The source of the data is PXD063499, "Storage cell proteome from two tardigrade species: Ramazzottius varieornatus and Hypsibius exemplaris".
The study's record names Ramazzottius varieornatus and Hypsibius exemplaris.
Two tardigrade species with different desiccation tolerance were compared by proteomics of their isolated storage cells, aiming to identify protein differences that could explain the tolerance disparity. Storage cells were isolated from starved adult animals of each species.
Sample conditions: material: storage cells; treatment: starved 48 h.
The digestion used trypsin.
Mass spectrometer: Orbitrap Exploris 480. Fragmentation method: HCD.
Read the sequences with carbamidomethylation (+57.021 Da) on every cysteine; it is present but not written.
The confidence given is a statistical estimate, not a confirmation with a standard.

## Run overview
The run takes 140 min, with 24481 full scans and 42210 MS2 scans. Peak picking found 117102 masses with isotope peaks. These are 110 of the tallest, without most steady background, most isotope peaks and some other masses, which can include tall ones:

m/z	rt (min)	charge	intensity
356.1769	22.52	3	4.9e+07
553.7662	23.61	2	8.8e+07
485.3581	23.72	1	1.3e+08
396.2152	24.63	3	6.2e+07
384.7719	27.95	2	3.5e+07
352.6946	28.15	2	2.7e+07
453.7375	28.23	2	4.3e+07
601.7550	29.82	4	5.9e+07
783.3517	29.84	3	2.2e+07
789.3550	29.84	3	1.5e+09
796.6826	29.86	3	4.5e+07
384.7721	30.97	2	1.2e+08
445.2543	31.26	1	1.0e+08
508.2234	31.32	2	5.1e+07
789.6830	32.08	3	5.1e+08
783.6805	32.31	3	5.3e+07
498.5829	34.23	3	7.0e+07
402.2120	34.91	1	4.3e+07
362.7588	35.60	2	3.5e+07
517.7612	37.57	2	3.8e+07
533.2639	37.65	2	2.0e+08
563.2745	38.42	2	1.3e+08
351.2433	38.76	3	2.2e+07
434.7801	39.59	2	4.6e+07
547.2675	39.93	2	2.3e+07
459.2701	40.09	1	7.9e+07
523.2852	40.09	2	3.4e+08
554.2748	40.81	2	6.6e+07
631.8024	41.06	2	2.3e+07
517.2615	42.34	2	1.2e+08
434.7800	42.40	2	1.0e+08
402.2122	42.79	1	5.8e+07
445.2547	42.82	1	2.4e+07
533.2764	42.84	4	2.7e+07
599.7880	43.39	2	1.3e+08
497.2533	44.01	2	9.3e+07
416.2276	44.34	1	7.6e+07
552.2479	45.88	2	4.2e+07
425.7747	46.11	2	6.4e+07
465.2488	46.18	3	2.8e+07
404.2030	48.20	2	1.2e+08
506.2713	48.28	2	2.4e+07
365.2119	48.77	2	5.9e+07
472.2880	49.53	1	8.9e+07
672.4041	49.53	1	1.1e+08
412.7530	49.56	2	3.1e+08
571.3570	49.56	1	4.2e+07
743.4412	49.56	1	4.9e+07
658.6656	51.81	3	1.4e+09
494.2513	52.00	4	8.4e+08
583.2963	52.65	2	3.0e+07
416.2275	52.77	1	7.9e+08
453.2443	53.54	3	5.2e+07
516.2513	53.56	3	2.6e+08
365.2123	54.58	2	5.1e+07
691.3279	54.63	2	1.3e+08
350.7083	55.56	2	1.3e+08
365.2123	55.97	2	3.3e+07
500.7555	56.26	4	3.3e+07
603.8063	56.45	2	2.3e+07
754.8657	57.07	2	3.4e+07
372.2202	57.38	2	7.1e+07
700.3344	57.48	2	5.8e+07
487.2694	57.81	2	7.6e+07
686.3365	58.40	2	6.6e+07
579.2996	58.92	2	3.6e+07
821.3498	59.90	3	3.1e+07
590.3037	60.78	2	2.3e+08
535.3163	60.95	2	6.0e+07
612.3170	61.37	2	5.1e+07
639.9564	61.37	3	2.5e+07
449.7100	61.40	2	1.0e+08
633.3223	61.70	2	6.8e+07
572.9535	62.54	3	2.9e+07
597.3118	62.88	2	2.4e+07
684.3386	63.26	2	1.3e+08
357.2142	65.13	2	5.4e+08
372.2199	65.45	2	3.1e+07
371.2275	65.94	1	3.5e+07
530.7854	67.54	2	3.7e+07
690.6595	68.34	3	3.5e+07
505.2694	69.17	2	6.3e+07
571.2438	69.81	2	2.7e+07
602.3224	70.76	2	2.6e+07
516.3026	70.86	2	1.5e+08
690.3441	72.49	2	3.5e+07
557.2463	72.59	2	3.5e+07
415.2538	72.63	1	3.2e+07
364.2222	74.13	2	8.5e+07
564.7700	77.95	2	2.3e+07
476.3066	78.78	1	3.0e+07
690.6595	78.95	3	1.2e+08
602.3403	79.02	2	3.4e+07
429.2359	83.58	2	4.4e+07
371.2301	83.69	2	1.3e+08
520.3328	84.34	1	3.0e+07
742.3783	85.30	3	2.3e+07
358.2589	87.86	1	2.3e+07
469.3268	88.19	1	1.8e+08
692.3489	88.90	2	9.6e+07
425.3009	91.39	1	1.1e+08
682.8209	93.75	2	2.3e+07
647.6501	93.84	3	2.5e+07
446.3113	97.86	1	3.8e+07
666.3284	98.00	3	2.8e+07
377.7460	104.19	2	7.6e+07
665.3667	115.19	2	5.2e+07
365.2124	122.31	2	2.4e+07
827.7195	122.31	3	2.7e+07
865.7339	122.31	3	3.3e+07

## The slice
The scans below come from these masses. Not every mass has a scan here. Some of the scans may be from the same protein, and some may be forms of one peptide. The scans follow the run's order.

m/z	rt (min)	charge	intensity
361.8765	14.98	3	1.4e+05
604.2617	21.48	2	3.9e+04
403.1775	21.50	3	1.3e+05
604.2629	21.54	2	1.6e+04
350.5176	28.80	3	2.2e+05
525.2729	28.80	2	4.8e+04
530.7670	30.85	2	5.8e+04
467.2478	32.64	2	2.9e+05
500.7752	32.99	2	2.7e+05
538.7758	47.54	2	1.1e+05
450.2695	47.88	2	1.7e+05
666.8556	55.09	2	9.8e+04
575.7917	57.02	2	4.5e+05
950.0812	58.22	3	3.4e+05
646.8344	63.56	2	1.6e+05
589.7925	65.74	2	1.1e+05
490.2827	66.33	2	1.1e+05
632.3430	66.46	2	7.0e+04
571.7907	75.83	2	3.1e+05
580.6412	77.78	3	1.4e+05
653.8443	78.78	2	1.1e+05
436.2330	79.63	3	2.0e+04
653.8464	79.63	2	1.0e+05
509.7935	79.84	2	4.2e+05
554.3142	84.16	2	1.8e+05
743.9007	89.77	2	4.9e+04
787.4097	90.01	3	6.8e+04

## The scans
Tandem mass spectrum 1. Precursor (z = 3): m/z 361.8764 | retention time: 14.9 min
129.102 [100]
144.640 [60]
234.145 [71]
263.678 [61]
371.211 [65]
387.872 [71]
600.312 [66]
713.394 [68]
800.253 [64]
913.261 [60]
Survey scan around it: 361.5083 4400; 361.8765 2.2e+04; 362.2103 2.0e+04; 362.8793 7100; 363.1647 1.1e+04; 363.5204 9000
Proposed peptide: KLEITQHSK
Match probability: 0.50
Alternative assignments: KIEITQHSK [0.50]
Source protein: 60S ribosomal protein L37a (BV898_14583, A0A9X6N963)
Fragments explained for the leading candidate: 129.102 = y(1)-H2O, 234.145 = y(2), 371.211 = y(3), 600.312 = y(5), 713.394 = y(6)

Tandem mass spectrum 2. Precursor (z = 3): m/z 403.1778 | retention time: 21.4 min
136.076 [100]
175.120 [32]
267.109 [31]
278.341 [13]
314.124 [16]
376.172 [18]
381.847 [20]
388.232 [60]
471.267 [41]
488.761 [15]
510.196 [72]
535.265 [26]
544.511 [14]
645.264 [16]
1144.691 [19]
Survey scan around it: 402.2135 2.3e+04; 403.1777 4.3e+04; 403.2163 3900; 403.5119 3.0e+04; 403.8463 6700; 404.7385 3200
Proposed peptide: HEQDYM(+15.99)NVR
Match probability: 0.99
Source protein: Transmembrane emp24 domain-containing protein (BV898_12076, A0A1W0WES3)
Peaks accounted for: 136.076 = imm. Y, 175.120 = y(1), 267.109 = b(2), 381.847 = prec-CH4SO^3+, 388.232 = y(3), 471.267 = y(4)-CH4SO, 510.196 = b(4), 535.265 = y(4)

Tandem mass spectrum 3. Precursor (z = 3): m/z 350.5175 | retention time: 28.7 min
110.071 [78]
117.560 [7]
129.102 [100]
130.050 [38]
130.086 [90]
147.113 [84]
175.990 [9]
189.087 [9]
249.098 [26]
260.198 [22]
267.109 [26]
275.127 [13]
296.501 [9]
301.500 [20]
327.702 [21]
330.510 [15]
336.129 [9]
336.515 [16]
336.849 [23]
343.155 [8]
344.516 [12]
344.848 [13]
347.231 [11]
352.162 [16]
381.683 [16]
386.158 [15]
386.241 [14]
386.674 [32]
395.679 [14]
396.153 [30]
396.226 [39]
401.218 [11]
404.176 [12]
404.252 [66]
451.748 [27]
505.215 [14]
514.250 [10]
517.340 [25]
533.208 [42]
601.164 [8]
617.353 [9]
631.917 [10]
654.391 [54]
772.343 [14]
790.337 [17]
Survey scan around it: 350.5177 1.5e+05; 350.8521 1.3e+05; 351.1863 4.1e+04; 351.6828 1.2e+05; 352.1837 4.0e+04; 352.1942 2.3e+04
Proposed peptide: (+42.01)-SEHHLGSLK
Match probability: 0.99
Source protein: Leukocyte elastase inhibitor C (BV898_10303, A0A1W0WKC9)
Peaks accounted for: 110.071 = imm. H, 129.102 = y(1)-H2O, 130.050 = b(1), 130.086 = y(1)-NH3, 147.113 = y(1), 260.198 = y(2), 267.109 = b(4)^2+, 275.127 = HH internal, 327.702 = y(6)^2+, 343.155 = b(6)-H2O^2+, 344.516 = prec-H2O^3+, 344.848 = prec-NH3^3+, 347.231 = y(3), 352.162 = b(6)^2+, 386.241 = y(4)-H2O, 386.674 = b(7)-H2O^2+, 395.679 = b(7)^2+, 396.153 = b(3), 396.226 = y(7)^2+, 404.252 = y(4), 451.748 = y(8)-H2O^2+, 505.215 = a(4), 517.340 = y(5), 533.208 = b(4), 654.391 = y(6), 772.343 = b(7)-H2O, 790.337 = b(7)

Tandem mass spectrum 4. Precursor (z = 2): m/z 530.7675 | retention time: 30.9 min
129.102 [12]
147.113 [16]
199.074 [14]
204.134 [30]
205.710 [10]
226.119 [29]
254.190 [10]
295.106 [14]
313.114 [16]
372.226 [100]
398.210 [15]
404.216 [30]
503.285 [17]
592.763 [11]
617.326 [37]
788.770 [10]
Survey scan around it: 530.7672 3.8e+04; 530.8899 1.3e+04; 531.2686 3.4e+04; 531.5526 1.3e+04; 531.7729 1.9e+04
Proposed peptide: ESNINVAEGK
Match probability: 0.98
Source protein: Stomatin-like protein 2, mitochondrial (BV898_01912, A0A1W0XA21)
Peaks accounted for: 129.102 = y(1)-H2O, 147.113 = y(1), 199.074 = b(2)-H2O, 204.134 = y(2), 313.114 = b(3)-H2O, 404.216 = y(4), 503.285 = y(5), 617.326 = y(6)

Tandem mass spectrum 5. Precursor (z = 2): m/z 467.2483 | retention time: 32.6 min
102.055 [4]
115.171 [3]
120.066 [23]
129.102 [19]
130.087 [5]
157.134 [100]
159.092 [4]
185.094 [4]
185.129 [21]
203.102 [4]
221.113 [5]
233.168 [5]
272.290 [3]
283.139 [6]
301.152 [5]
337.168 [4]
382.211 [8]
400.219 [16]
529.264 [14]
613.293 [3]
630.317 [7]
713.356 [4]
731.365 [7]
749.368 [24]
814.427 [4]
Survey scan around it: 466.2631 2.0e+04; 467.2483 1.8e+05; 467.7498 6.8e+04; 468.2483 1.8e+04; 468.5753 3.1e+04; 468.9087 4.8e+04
Proposed peptide: unassigned

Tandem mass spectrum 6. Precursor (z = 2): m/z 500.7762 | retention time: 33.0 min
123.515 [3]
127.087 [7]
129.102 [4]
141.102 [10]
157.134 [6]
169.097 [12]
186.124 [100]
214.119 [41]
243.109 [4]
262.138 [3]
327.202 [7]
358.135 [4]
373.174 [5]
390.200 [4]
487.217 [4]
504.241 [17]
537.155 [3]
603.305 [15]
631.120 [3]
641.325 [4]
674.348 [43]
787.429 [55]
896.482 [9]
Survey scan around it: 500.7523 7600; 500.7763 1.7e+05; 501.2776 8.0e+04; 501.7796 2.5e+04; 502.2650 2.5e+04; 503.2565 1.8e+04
Proposed peptide: NVIAVNQDK
Match probability: 0.99
Source protein: Alpha-galactosidase (BV898_09451, A0A1W0WML7)
Peaks accounted for: 129.102 = y(1)-H2O, 186.124 = a(2), 214.119 = b(2), 243.109 = NQ internal, 262.138 = y(2), 327.202 = b(3), 358.135 = NQD internal, 373.174 = y(3)-NH3, 390.200 = y(3), 487.217 = y(4)-NH3, 504.241 = y(4), 603.305 = y(5), 674.348 = y(6), 787.429 = y(7)

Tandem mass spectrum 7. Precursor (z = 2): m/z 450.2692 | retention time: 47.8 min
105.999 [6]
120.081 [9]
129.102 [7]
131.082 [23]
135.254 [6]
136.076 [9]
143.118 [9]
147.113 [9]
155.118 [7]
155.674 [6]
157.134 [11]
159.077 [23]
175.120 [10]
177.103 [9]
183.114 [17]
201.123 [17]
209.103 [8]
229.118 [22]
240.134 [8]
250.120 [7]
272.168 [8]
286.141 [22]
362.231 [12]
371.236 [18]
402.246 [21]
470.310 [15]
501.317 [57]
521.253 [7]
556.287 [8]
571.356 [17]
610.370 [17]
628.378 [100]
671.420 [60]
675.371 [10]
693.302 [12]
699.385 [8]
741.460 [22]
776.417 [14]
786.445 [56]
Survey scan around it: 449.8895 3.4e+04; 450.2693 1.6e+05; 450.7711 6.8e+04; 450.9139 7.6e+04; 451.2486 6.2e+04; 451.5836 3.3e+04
Proposed peptide: SAIGTVVPR
Match probability: 0.99
Source protein: MICOS complex subunit MIC13 (BV898_02646, A0A1W0X7M5)
Peaks accounted for: 131.082 = a(2), 159.077 = b(2), 175.120 = y(1), 272.168 = y(2), 362.231 = y(7)-H2O^2+, 371.236 = y(3), 470.310 = y(4), 571.356 = y(5), 610.370 = y(6)-H2O, 628.378 = b(7), 741.460 = y(7)

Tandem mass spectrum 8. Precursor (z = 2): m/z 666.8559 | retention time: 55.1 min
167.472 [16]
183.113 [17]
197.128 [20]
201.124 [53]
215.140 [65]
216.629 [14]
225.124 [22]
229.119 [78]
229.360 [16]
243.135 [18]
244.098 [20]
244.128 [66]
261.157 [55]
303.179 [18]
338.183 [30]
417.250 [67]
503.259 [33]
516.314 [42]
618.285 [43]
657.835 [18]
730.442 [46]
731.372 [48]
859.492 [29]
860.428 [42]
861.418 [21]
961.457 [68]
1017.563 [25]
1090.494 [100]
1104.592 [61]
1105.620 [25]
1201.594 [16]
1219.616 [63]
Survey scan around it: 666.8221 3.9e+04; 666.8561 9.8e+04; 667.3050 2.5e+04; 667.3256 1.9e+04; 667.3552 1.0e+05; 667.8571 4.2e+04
Proposed peptide: IDSGTETIVGVNK
Match probability: 0.99
Source protein: methylmalonyl-CoA mutase (RvY_18073-1, A0A1D1W532, Ramazzottius varieornatus)
Peaks accounted for: 197.128 = TI-H2O internal, 201.124 = a(2), 215.140 = TI internal, 229.119 = b(2), 244.128 = y(2)-NH3, 261.157 = y(2), 417.250 = y(4), 516.314 = y(5), 730.442 = y(7), 859.492 = y(8), 1017.563 = y(10), 1104.592 = y(11), 1219.616 = y(12)
Likely co-fragmented peptide: ELETELDAEQR, charge 2, m/z 666.82; its peaks: 243.135 = b(2), 303.179 = y(2), 503.259 = y(4), 618.285 = y(5), 731.372 = y(6), 961.457 = y(8)

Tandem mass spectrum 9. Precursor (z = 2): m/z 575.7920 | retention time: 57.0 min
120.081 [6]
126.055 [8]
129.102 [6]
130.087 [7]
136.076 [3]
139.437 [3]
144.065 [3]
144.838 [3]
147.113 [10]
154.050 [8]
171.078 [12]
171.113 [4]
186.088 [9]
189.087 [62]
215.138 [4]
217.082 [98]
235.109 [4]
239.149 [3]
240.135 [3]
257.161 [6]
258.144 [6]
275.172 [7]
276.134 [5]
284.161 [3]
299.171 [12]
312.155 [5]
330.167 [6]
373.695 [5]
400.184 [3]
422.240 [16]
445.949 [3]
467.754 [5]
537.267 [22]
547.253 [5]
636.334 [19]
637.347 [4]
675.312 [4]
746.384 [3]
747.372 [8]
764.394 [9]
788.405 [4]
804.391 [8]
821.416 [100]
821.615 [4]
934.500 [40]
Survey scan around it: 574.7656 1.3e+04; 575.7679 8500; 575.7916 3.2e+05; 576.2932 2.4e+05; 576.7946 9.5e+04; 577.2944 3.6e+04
Proposed peptide: SEIGQVDFQK
Match probability: 0.99
Source protein: Leukocyte elastase inhibitor C (BV898_10303, A0A1W0WKC9)
Peaks accounted for: 120.081 = imm. F, 129.102 = y(1)-H2O, 130.087 = y(1)-NH3, 147.113 = y(1), 171.113 = IG internal, 186.088 = GQ internal, 189.087 = a(2), 217.082 = b(2), 257.161 = y(2)-H2O, 258.144 = y(2)-NH3, 275.172 = y(2), 276.134 = FQ internal, 299.171 = IGQ internal, 312.155 = b(3)-H2O, 330.167 = b(3), 373.695 = y(6)-H2O^2+, 400.184 = GQVD internal, 422.240 = y(3), 467.754 = y(8)^2+, 537.267 = y(4), 636.334 = y(5), 746.384 = y(6)-H2O, 747.372 = y(6)-NH3, 764.394 = y(6), 804.391 = y(7)-NH3, 821.416 = y(7), 934.500 = y(8)

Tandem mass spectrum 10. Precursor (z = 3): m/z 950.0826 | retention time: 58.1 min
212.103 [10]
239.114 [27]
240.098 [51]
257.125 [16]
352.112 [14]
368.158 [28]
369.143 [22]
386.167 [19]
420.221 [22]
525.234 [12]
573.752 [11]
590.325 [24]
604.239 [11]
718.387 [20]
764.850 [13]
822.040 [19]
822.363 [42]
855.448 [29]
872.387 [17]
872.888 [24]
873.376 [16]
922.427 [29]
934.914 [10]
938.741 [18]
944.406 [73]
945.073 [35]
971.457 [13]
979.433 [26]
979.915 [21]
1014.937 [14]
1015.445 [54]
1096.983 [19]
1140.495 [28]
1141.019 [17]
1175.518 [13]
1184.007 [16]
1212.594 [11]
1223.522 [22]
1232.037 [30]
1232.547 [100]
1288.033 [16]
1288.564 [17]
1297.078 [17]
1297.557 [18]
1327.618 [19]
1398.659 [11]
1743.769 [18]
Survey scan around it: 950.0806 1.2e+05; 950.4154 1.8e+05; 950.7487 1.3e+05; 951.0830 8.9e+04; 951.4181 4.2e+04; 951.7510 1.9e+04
Proposed peptide: QQEPSSYADVTDEADNQDHQGISGTR
Match probability: 0.90
Source protein: Sushi domain-containing protein (BV898_04426, A0A1W0X264)
Peaks accounted for: 239.114 = b(2)-H2O, 240.098 = b(2)-NH3, 257.125 = b(2), 368.158 = b(3)-H2O, 369.143 = b(3)-NH3, 386.167 = b(3), 420.221 = y(4), 590.325 = y(6), 718.387 = y(7), 855.448 = y(8), 872.387 = y(16)^2+, 872.888 = y(16)^2+ iso1, 873.376 = b(8)-H2O, 944.406 = prec-NH3^3+, 979.433 = y(18)^2+, 1014.937 = y(19)^2+, 1212.594 = y(11), 1223.522 = y(23)-NH3^2+, 1232.037 = y(23)^2+, 1288.033 = y(24)-NH3^2+, 1327.618 = y(12), 1398.659 = y(13), 1743.769 = y(16)

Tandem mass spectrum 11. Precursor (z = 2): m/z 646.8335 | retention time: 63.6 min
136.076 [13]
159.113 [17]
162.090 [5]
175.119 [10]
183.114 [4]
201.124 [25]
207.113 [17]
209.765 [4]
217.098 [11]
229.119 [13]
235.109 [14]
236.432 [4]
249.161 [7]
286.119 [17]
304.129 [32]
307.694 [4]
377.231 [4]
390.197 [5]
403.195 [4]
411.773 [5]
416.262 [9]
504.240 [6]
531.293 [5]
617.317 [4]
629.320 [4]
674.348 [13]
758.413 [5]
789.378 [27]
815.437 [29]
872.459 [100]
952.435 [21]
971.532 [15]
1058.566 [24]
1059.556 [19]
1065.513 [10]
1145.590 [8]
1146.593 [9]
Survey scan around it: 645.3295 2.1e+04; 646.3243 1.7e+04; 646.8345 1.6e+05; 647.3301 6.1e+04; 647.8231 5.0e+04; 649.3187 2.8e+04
Proposed peptide: FSSVGGLNDQIR
Match probability: 0.99
Source protein: 26S protease regulatory subunit 10B (BV898_11543, A0A1W0WGI2)
Peaks accounted for: 175.119 = y(1), 207.113 = a(2), 217.098 = b(2)-H2O, 235.109 = b(2), 304.129 = b(3)-H2O, 403.195 = b(4)-H2O, 416.262 = y(3), 531.293 = y(4), 758.413 = y(6), 815.437 = y(7), 872.459 = y(8), 971.532 = y(9), 1058.566 = y(10), 1145.590 = y(11), 1146.593 = y(11) iso1

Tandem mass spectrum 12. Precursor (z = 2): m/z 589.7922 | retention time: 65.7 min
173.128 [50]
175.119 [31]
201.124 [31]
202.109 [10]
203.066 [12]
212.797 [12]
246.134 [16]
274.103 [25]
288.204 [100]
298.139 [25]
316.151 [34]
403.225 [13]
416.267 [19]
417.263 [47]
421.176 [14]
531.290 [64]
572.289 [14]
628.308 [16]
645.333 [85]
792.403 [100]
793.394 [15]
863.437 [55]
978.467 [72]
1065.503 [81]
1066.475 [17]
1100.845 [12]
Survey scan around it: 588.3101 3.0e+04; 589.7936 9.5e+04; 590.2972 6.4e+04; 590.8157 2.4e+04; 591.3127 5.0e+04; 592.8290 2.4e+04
Proposed peptide: LSDAFNGADLR
Match probability: 0.99
Source protein: 26S protease regulatory subunit 10B (BV898_11543, A0A1W0WGI2)
Peaks accounted for: 173.128 = a(2), 175.119 = y(1), 201.124 = b(2), 203.066 = SD internal, 274.103 = SDA internal, 288.204 = y(2), 298.139 = b(3)-H2O, 316.151 = b(3), 421.176 = SDAF internal, 531.290 = y(5), 628.308 = y(6)-NH3, 645.333 = y(6), 792.403 = y(7), 863.437 = y(8), 978.467 = y(9), 1065.503 = y(10)

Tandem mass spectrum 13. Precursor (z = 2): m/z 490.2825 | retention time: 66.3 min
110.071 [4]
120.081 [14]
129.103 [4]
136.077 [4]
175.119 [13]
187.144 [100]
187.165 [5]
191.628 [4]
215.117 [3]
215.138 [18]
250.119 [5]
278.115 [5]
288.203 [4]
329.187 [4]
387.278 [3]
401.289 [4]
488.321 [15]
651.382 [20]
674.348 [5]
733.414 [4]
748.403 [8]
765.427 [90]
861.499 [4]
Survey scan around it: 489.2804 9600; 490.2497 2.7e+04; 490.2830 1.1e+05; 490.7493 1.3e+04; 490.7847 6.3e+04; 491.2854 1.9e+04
Proposed peptide: TLNYSIIR
Match probability: 0.95
Source protein: MARVEL domain-containing protein (RvY_14932, A0A1D1VWN9, Ramazzottius varieornatus)
Peaks accounted for: 136.077 = imm. Y, 175.119 = y(1), 187.144 = a(2), 215.138 = b(2), 250.119 = NY-CO internal, 278.115 = NY internal, 288.203 = y(2), 329.187 = b(3), 401.289 = y(3), 488.321 = y(4), 651.382 = y(5), 674.348 = b(6)-H2O, 748.403 = y(6)-NH3, 765.427 = y(6)

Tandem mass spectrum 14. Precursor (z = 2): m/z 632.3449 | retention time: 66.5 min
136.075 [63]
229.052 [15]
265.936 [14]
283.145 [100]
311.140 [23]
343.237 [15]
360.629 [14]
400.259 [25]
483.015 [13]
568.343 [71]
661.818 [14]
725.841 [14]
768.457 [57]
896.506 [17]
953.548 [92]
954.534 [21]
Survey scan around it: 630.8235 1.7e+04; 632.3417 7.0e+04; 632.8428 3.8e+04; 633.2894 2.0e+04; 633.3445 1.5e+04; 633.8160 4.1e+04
Proposed peptide: FYGQSLPAGPVK
Match probability: 0.90
Source protein: Dipeptidyl peptidase 2 (BV898_03577, A0A1W0X4S3)
Peaks accounted for: 136.075 = imm. Y, 283.145 = a(2), 311.140 = b(2), 343.237 = y(3), 400.259 = y(4), 568.343 = y(6), 768.457 = y(8), 896.506 = y(9), 953.548 = y(10)

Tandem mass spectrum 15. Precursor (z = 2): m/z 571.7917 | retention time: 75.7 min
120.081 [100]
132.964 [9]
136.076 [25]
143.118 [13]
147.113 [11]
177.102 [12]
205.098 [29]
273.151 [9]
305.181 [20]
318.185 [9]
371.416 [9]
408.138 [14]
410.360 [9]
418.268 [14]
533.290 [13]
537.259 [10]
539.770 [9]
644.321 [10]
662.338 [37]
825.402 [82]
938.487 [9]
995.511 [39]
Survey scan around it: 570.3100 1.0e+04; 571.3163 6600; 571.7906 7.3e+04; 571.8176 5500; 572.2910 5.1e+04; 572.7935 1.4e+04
Proposed peptide: FGIYEDIGTK
Match probability: 0.99
Source protein: Alpha-galactosidase (BV898_09451, A0A1W0WML7)
Peaks accounted for: 120.081 = imm. F, 136.076 = imm. Y, 147.113 = y(1), 177.102 = a(2), 205.098 = b(2), 305.181 = y(3), 318.185 = b(3), 408.138 = YED internal, 418.268 = y(4), 533.290 = y(5), 644.321 = y(6)-H2O, 662.338 = y(6), 825.402 = y(7), 938.487 = y(8), 995.511 = y(9)

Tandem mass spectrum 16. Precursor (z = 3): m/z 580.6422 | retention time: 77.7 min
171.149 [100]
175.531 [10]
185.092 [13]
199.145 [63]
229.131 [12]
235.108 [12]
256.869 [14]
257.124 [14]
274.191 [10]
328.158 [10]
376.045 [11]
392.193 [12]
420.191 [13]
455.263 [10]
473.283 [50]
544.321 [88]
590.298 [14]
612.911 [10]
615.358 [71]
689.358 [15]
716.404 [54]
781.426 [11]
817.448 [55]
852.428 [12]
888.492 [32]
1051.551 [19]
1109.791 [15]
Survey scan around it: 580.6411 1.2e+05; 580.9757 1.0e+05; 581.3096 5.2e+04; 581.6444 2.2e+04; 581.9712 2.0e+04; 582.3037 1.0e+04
Proposed peptide: VVAGGAYAYATTAAAQVR
Match probability: 0.99
Source protein: 60S ribosomal protein L37a (BV898_14583, A0A9X6N963)
Peaks accounted for: 171.149 = a(2), 199.145 = b(2), 235.108 = AY internal, 257.124 = AGGA internal, 274.191 = y(2), 455.263 = b(6), 473.283 = y(4), 544.321 = y(5), 615.358 = y(6), 689.358 = b(8), 716.404 = y(7), 817.448 = y(8), 852.428 = b(9), 888.492 = y(9), 1051.551 = y(10)

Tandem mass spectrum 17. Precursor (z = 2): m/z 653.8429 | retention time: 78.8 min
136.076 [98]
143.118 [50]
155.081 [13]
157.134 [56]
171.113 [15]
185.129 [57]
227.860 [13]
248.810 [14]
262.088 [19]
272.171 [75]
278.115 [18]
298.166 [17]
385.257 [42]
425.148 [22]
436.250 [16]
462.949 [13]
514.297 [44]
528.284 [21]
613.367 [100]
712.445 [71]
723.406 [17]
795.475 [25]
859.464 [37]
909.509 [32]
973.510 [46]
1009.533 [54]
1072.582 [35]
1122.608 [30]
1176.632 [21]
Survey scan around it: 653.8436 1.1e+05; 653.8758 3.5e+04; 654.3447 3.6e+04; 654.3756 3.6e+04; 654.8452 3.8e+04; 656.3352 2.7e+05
Proposed peptide: GIYNM(+15.99)VVEIPR
Match probability: 0.99
Source protein: Inorganic pyrophosphatase (RvY_18979-1, A0A1D1W934, Ramazzottius varieornatus)
Peaks accounted for: 136.076 = imm. Y, 143.118 = a(2), 171.113 = b(2), 262.088 = NM(+15.99) internal, 272.171 = y(2), 278.115 = YN internal, 385.257 = y(3), 425.148 = YNM(+15.99) internal, 514.297 = y(4), 613.367 = y(5), 712.445 = y(6), 795.475 = y(7)-CH4SO, 859.464 = y(7), 909.509 = y(8)-CH4SO, 973.510 = y(8), 1072.582 = y(9)-CH4SO

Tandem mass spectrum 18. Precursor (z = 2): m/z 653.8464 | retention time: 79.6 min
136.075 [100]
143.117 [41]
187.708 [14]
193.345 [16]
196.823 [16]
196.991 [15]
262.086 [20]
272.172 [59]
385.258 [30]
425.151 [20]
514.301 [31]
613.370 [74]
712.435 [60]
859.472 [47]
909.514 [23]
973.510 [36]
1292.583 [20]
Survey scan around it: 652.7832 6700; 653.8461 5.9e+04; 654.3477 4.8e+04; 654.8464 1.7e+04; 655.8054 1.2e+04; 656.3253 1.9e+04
The same precursor as scan 17. Recurring here: that scan's y(2), y(3), y(4), y(5), y(6), y(7) and y(8).
Proposed peptide: GIYNM(+15.99)VVEIPR
Match probability: 0.99
Source protein: Inorganic pyrophosphatase (RvY_18979-1, A0A1D1W934, Ramazzottius varieornatus)
Peaks accounted for: 136.075 = imm. Y, 143.117 = a(2), 262.086 = NM(+15.99) internal, 272.172 = y(2), 385.258 = y(3), 425.151 = YNM(+15.99) internal, 514.301 = y(4), 613.370 = y(5), 712.435 = y(6), 859.472 = y(7), 909.514 = y(8)-CH4SO, 973.510 = y(8)

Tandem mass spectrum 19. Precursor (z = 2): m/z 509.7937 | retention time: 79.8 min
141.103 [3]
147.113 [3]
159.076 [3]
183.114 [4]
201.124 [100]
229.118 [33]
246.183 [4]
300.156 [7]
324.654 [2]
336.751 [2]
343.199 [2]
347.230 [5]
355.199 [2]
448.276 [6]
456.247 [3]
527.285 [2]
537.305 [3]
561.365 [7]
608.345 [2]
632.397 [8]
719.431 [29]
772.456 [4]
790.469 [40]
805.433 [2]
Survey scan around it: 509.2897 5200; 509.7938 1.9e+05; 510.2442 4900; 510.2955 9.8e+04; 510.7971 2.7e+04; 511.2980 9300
Proposed peptide: DLASALTTVK
Match probability: 0.99
Source protein: Transmembrane emp24 domain-containing protein (BV898_12076, A0A1W0WES3)
Peaks accounted for: 147.113 = y(1), 159.076 = AS internal, 201.124 = a(2), 229.118 = b(2), 246.183 = y(2), 300.156 = b(3), 343.199 = LASA internal, 347.230 = y(3), 448.276 = y(4), 561.365 = y(5), 632.397 = y(6), 719.431 = y(7), 772.456 = y(8)-H2O, 790.469 = y(8)

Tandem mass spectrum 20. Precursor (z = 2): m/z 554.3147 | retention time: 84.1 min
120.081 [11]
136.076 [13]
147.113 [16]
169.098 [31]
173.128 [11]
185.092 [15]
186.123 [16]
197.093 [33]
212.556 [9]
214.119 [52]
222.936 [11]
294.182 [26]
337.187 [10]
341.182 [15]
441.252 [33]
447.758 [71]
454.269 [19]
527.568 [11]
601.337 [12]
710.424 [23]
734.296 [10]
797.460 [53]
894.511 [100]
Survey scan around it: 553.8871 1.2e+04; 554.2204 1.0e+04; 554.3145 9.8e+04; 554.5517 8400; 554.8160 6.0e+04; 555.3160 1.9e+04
Proposed peptide: VNPSGVIFFK
Match probability: 0.99
Source protein: Alpha-galactosidase (BV898_09451, A0A1W0WML7)
Peaks accounted for: 120.081 = imm. F, 147.113 = y(1), 185.092 = PS internal, 186.123 = a(2), 197.093 = b(2)-NH3, 214.119 = b(2), 294.182 = y(2), 341.182 = PSGV internal, 441.252 = y(3), 447.758 = y(8)^2+, 454.269 = PSGVI internal, 601.337 = PSGVIF internal, 710.424 = y(6), 797.460 = y(7), 894.511 = y(8)

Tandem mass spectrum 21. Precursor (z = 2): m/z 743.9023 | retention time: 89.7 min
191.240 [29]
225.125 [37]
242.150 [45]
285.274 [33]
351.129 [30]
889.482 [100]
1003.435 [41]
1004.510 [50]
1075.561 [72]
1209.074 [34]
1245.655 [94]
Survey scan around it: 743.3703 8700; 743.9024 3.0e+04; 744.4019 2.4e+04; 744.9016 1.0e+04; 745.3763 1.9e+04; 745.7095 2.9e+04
Proposed peptide: IQGLADPVEAFAQK
Match probability: 0.90
Source protein: Hypoxanthine-guanine phosphoribosyltransferase (BV898_13267, A0A1W0WBC3)
Peaks accounted for: 225.125 = b(2)-NH3, 242.150 = b(2), 889.482 = y(8), 1004.510 = y(9), 1245.655 = y(12)

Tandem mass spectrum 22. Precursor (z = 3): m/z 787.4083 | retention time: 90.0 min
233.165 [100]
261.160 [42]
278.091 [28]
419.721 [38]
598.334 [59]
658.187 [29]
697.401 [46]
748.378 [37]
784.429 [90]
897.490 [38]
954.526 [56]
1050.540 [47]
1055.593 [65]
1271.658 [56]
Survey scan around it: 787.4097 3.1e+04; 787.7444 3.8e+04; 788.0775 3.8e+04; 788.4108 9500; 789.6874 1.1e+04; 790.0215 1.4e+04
Proposed peptide: LFSGQADLSGISETGLSVSGAVHK
Match probability: 0.90
Source protein: Leukocyte elastase inhibitor C (BV898_10303, A0A1W0WKC9)
Peaks accounted for: 233.165 = a(2), 261.160 = b(2), 598.334 = y(6), 697.401 = y(7), 784.429 = y(8), 954.526 = y(10), 1050.540 = y(22)^2+, 1055.593 = y(11), 1271.658 = y(13)

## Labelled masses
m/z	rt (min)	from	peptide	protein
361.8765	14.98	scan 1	KLEITQHSK (I or L uncertain)	60S ribosomal protein L37a (A0A9X6N963)
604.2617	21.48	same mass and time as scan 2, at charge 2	HEQDYM(+15.99)NVR	Transmembrane emp24 domain-containing protein (A0A1W0WES3)
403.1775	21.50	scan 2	HEQDYM(+15.99)NVR	Transmembrane emp24 domain-containing protein (A0A1W0WES3)
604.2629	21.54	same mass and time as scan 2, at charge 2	HEQDYM(+15.99)NVR	Transmembrane emp24 domain-containing protein (A0A1W0WES3)
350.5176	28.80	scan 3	(+42.01)-SEHHLGSLK	Leukocyte elastase inhibitor C (A0A1W0WKC9)
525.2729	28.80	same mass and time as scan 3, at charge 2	(+42.01)-SEHHLGSLK	Leukocyte elastase inhibitor C (A0A1W0WKC9)
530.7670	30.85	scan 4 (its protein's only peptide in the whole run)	ESNINVAEGK	Stomatin-like protein 2, mitochondrial (A0A1W0XA21) (rests on one peptide)
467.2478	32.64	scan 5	unknown	-
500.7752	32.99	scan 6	NVIAVNQDK	Alpha-galactosidase (A0A1W0WML7)
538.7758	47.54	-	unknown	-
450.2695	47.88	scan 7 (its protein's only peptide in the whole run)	SAIGTVVPR	MICOS complex subunit MIC13 (A0A1W0X7M5) (rests on one peptide)
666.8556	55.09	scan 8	IDSGTETIVGVNK	methylmalonyl-CoA mutase (A0A1D1W532)
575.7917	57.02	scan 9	SEIGQVDFQK	Leukocyte elastase inhibitor C (A0A1W0WKC9)
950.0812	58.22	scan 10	QQEPSSYADVTDEADNQDHQGISGTR	Sushi domain-containing protein (A0A1W0X264)
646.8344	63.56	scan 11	FSSVGGLNDQIR	26S protease regulatory subunit 10B (A0A1W0WGI2)
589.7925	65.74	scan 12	LSDAFNGADLR	26S protease regulatory subunit 10B (A0A1W0WGI2)
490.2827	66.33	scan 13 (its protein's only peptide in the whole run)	TLNYSIIR	MARVEL domain-containing protein (A0A1D1VWN9) (rests on one peptide)
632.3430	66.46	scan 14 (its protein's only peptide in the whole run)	FYGQSLPAGPVK	Dipeptidyl peptidase 2 (A0A1W0X4S3) (rests on one peptide)
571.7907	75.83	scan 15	FGIYEDIGTK	Alpha-galactosidase (A0A1W0WML7)
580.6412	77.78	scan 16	VVAGGAYAYATTAAAQVR	60S ribosomal protein L37a (A0A9X6N963)
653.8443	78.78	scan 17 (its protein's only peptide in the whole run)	GIYNM(+15.99)VVEIPR	Inorganic pyrophosphatase (A0A1D1W934) (rests on one peptide)
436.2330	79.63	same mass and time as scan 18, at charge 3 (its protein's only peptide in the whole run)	GIYNM(+15.99)VVEIPR	Inorganic pyrophosphatase (A0A1D1W934) (rests on one peptide)
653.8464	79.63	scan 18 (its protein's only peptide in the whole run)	GIYNM(+15.99)VVEIPR	Inorganic pyrophosphatase (A0A1D1W934) (rests on one peptide)
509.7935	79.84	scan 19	DLASALTTVK	Transmembrane emp24 domain-containing protein (A0A1W0WES3)
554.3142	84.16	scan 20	VNPSGVIFFK	Alpha-galactosidase (A0A1W0WML7)
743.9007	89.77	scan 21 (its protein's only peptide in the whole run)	IQGLADPVEAFAQK	Hypoxanthine-guanine phosphoribosyltransferase (A0A1W0WBC3) (rests on one peptide)
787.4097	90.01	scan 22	LFSGQADLSGISETGLSVSGAVHK	Leukocyte elastase inhibitor C (A0A1W0WKC9)

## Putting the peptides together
- Scans 1 and 16: 2 peptides of 60S ribosomal protein L37a (BV898_14583, A0A9X6N963). These scans cover residues 28-36 and 63-80 of its 92 residues.
- Scans 2 and 19: 2 peptides of Transmembrane emp24 domain-containing protein (BV898_12076, A0A1W0WES3). These scans cover residues 149-167 of its 350 residues.
- Scans 3, 9 and 22: 3 peptides of Leukocyte elastase inhibitor C (BV898_10303, A0A1W0WKC9). These scans cover residues 2-10, 131-140 and 318-341 of its 440 residues.
- Scans 6, 15 and 20: 3 peptides of Alpha-galactosidase (BV898_09451, A0A1W0WML7). These scans cover residues 122-131, 306-314 and 406-415 of its 423 residues.
- Scans 11 and 12: 2 peptides of 26S protease regulatory subunit 10B (BV898_11543, A0A1W0WGI2). These scans cover residues 134-145 and 336-346 of its 391 residues.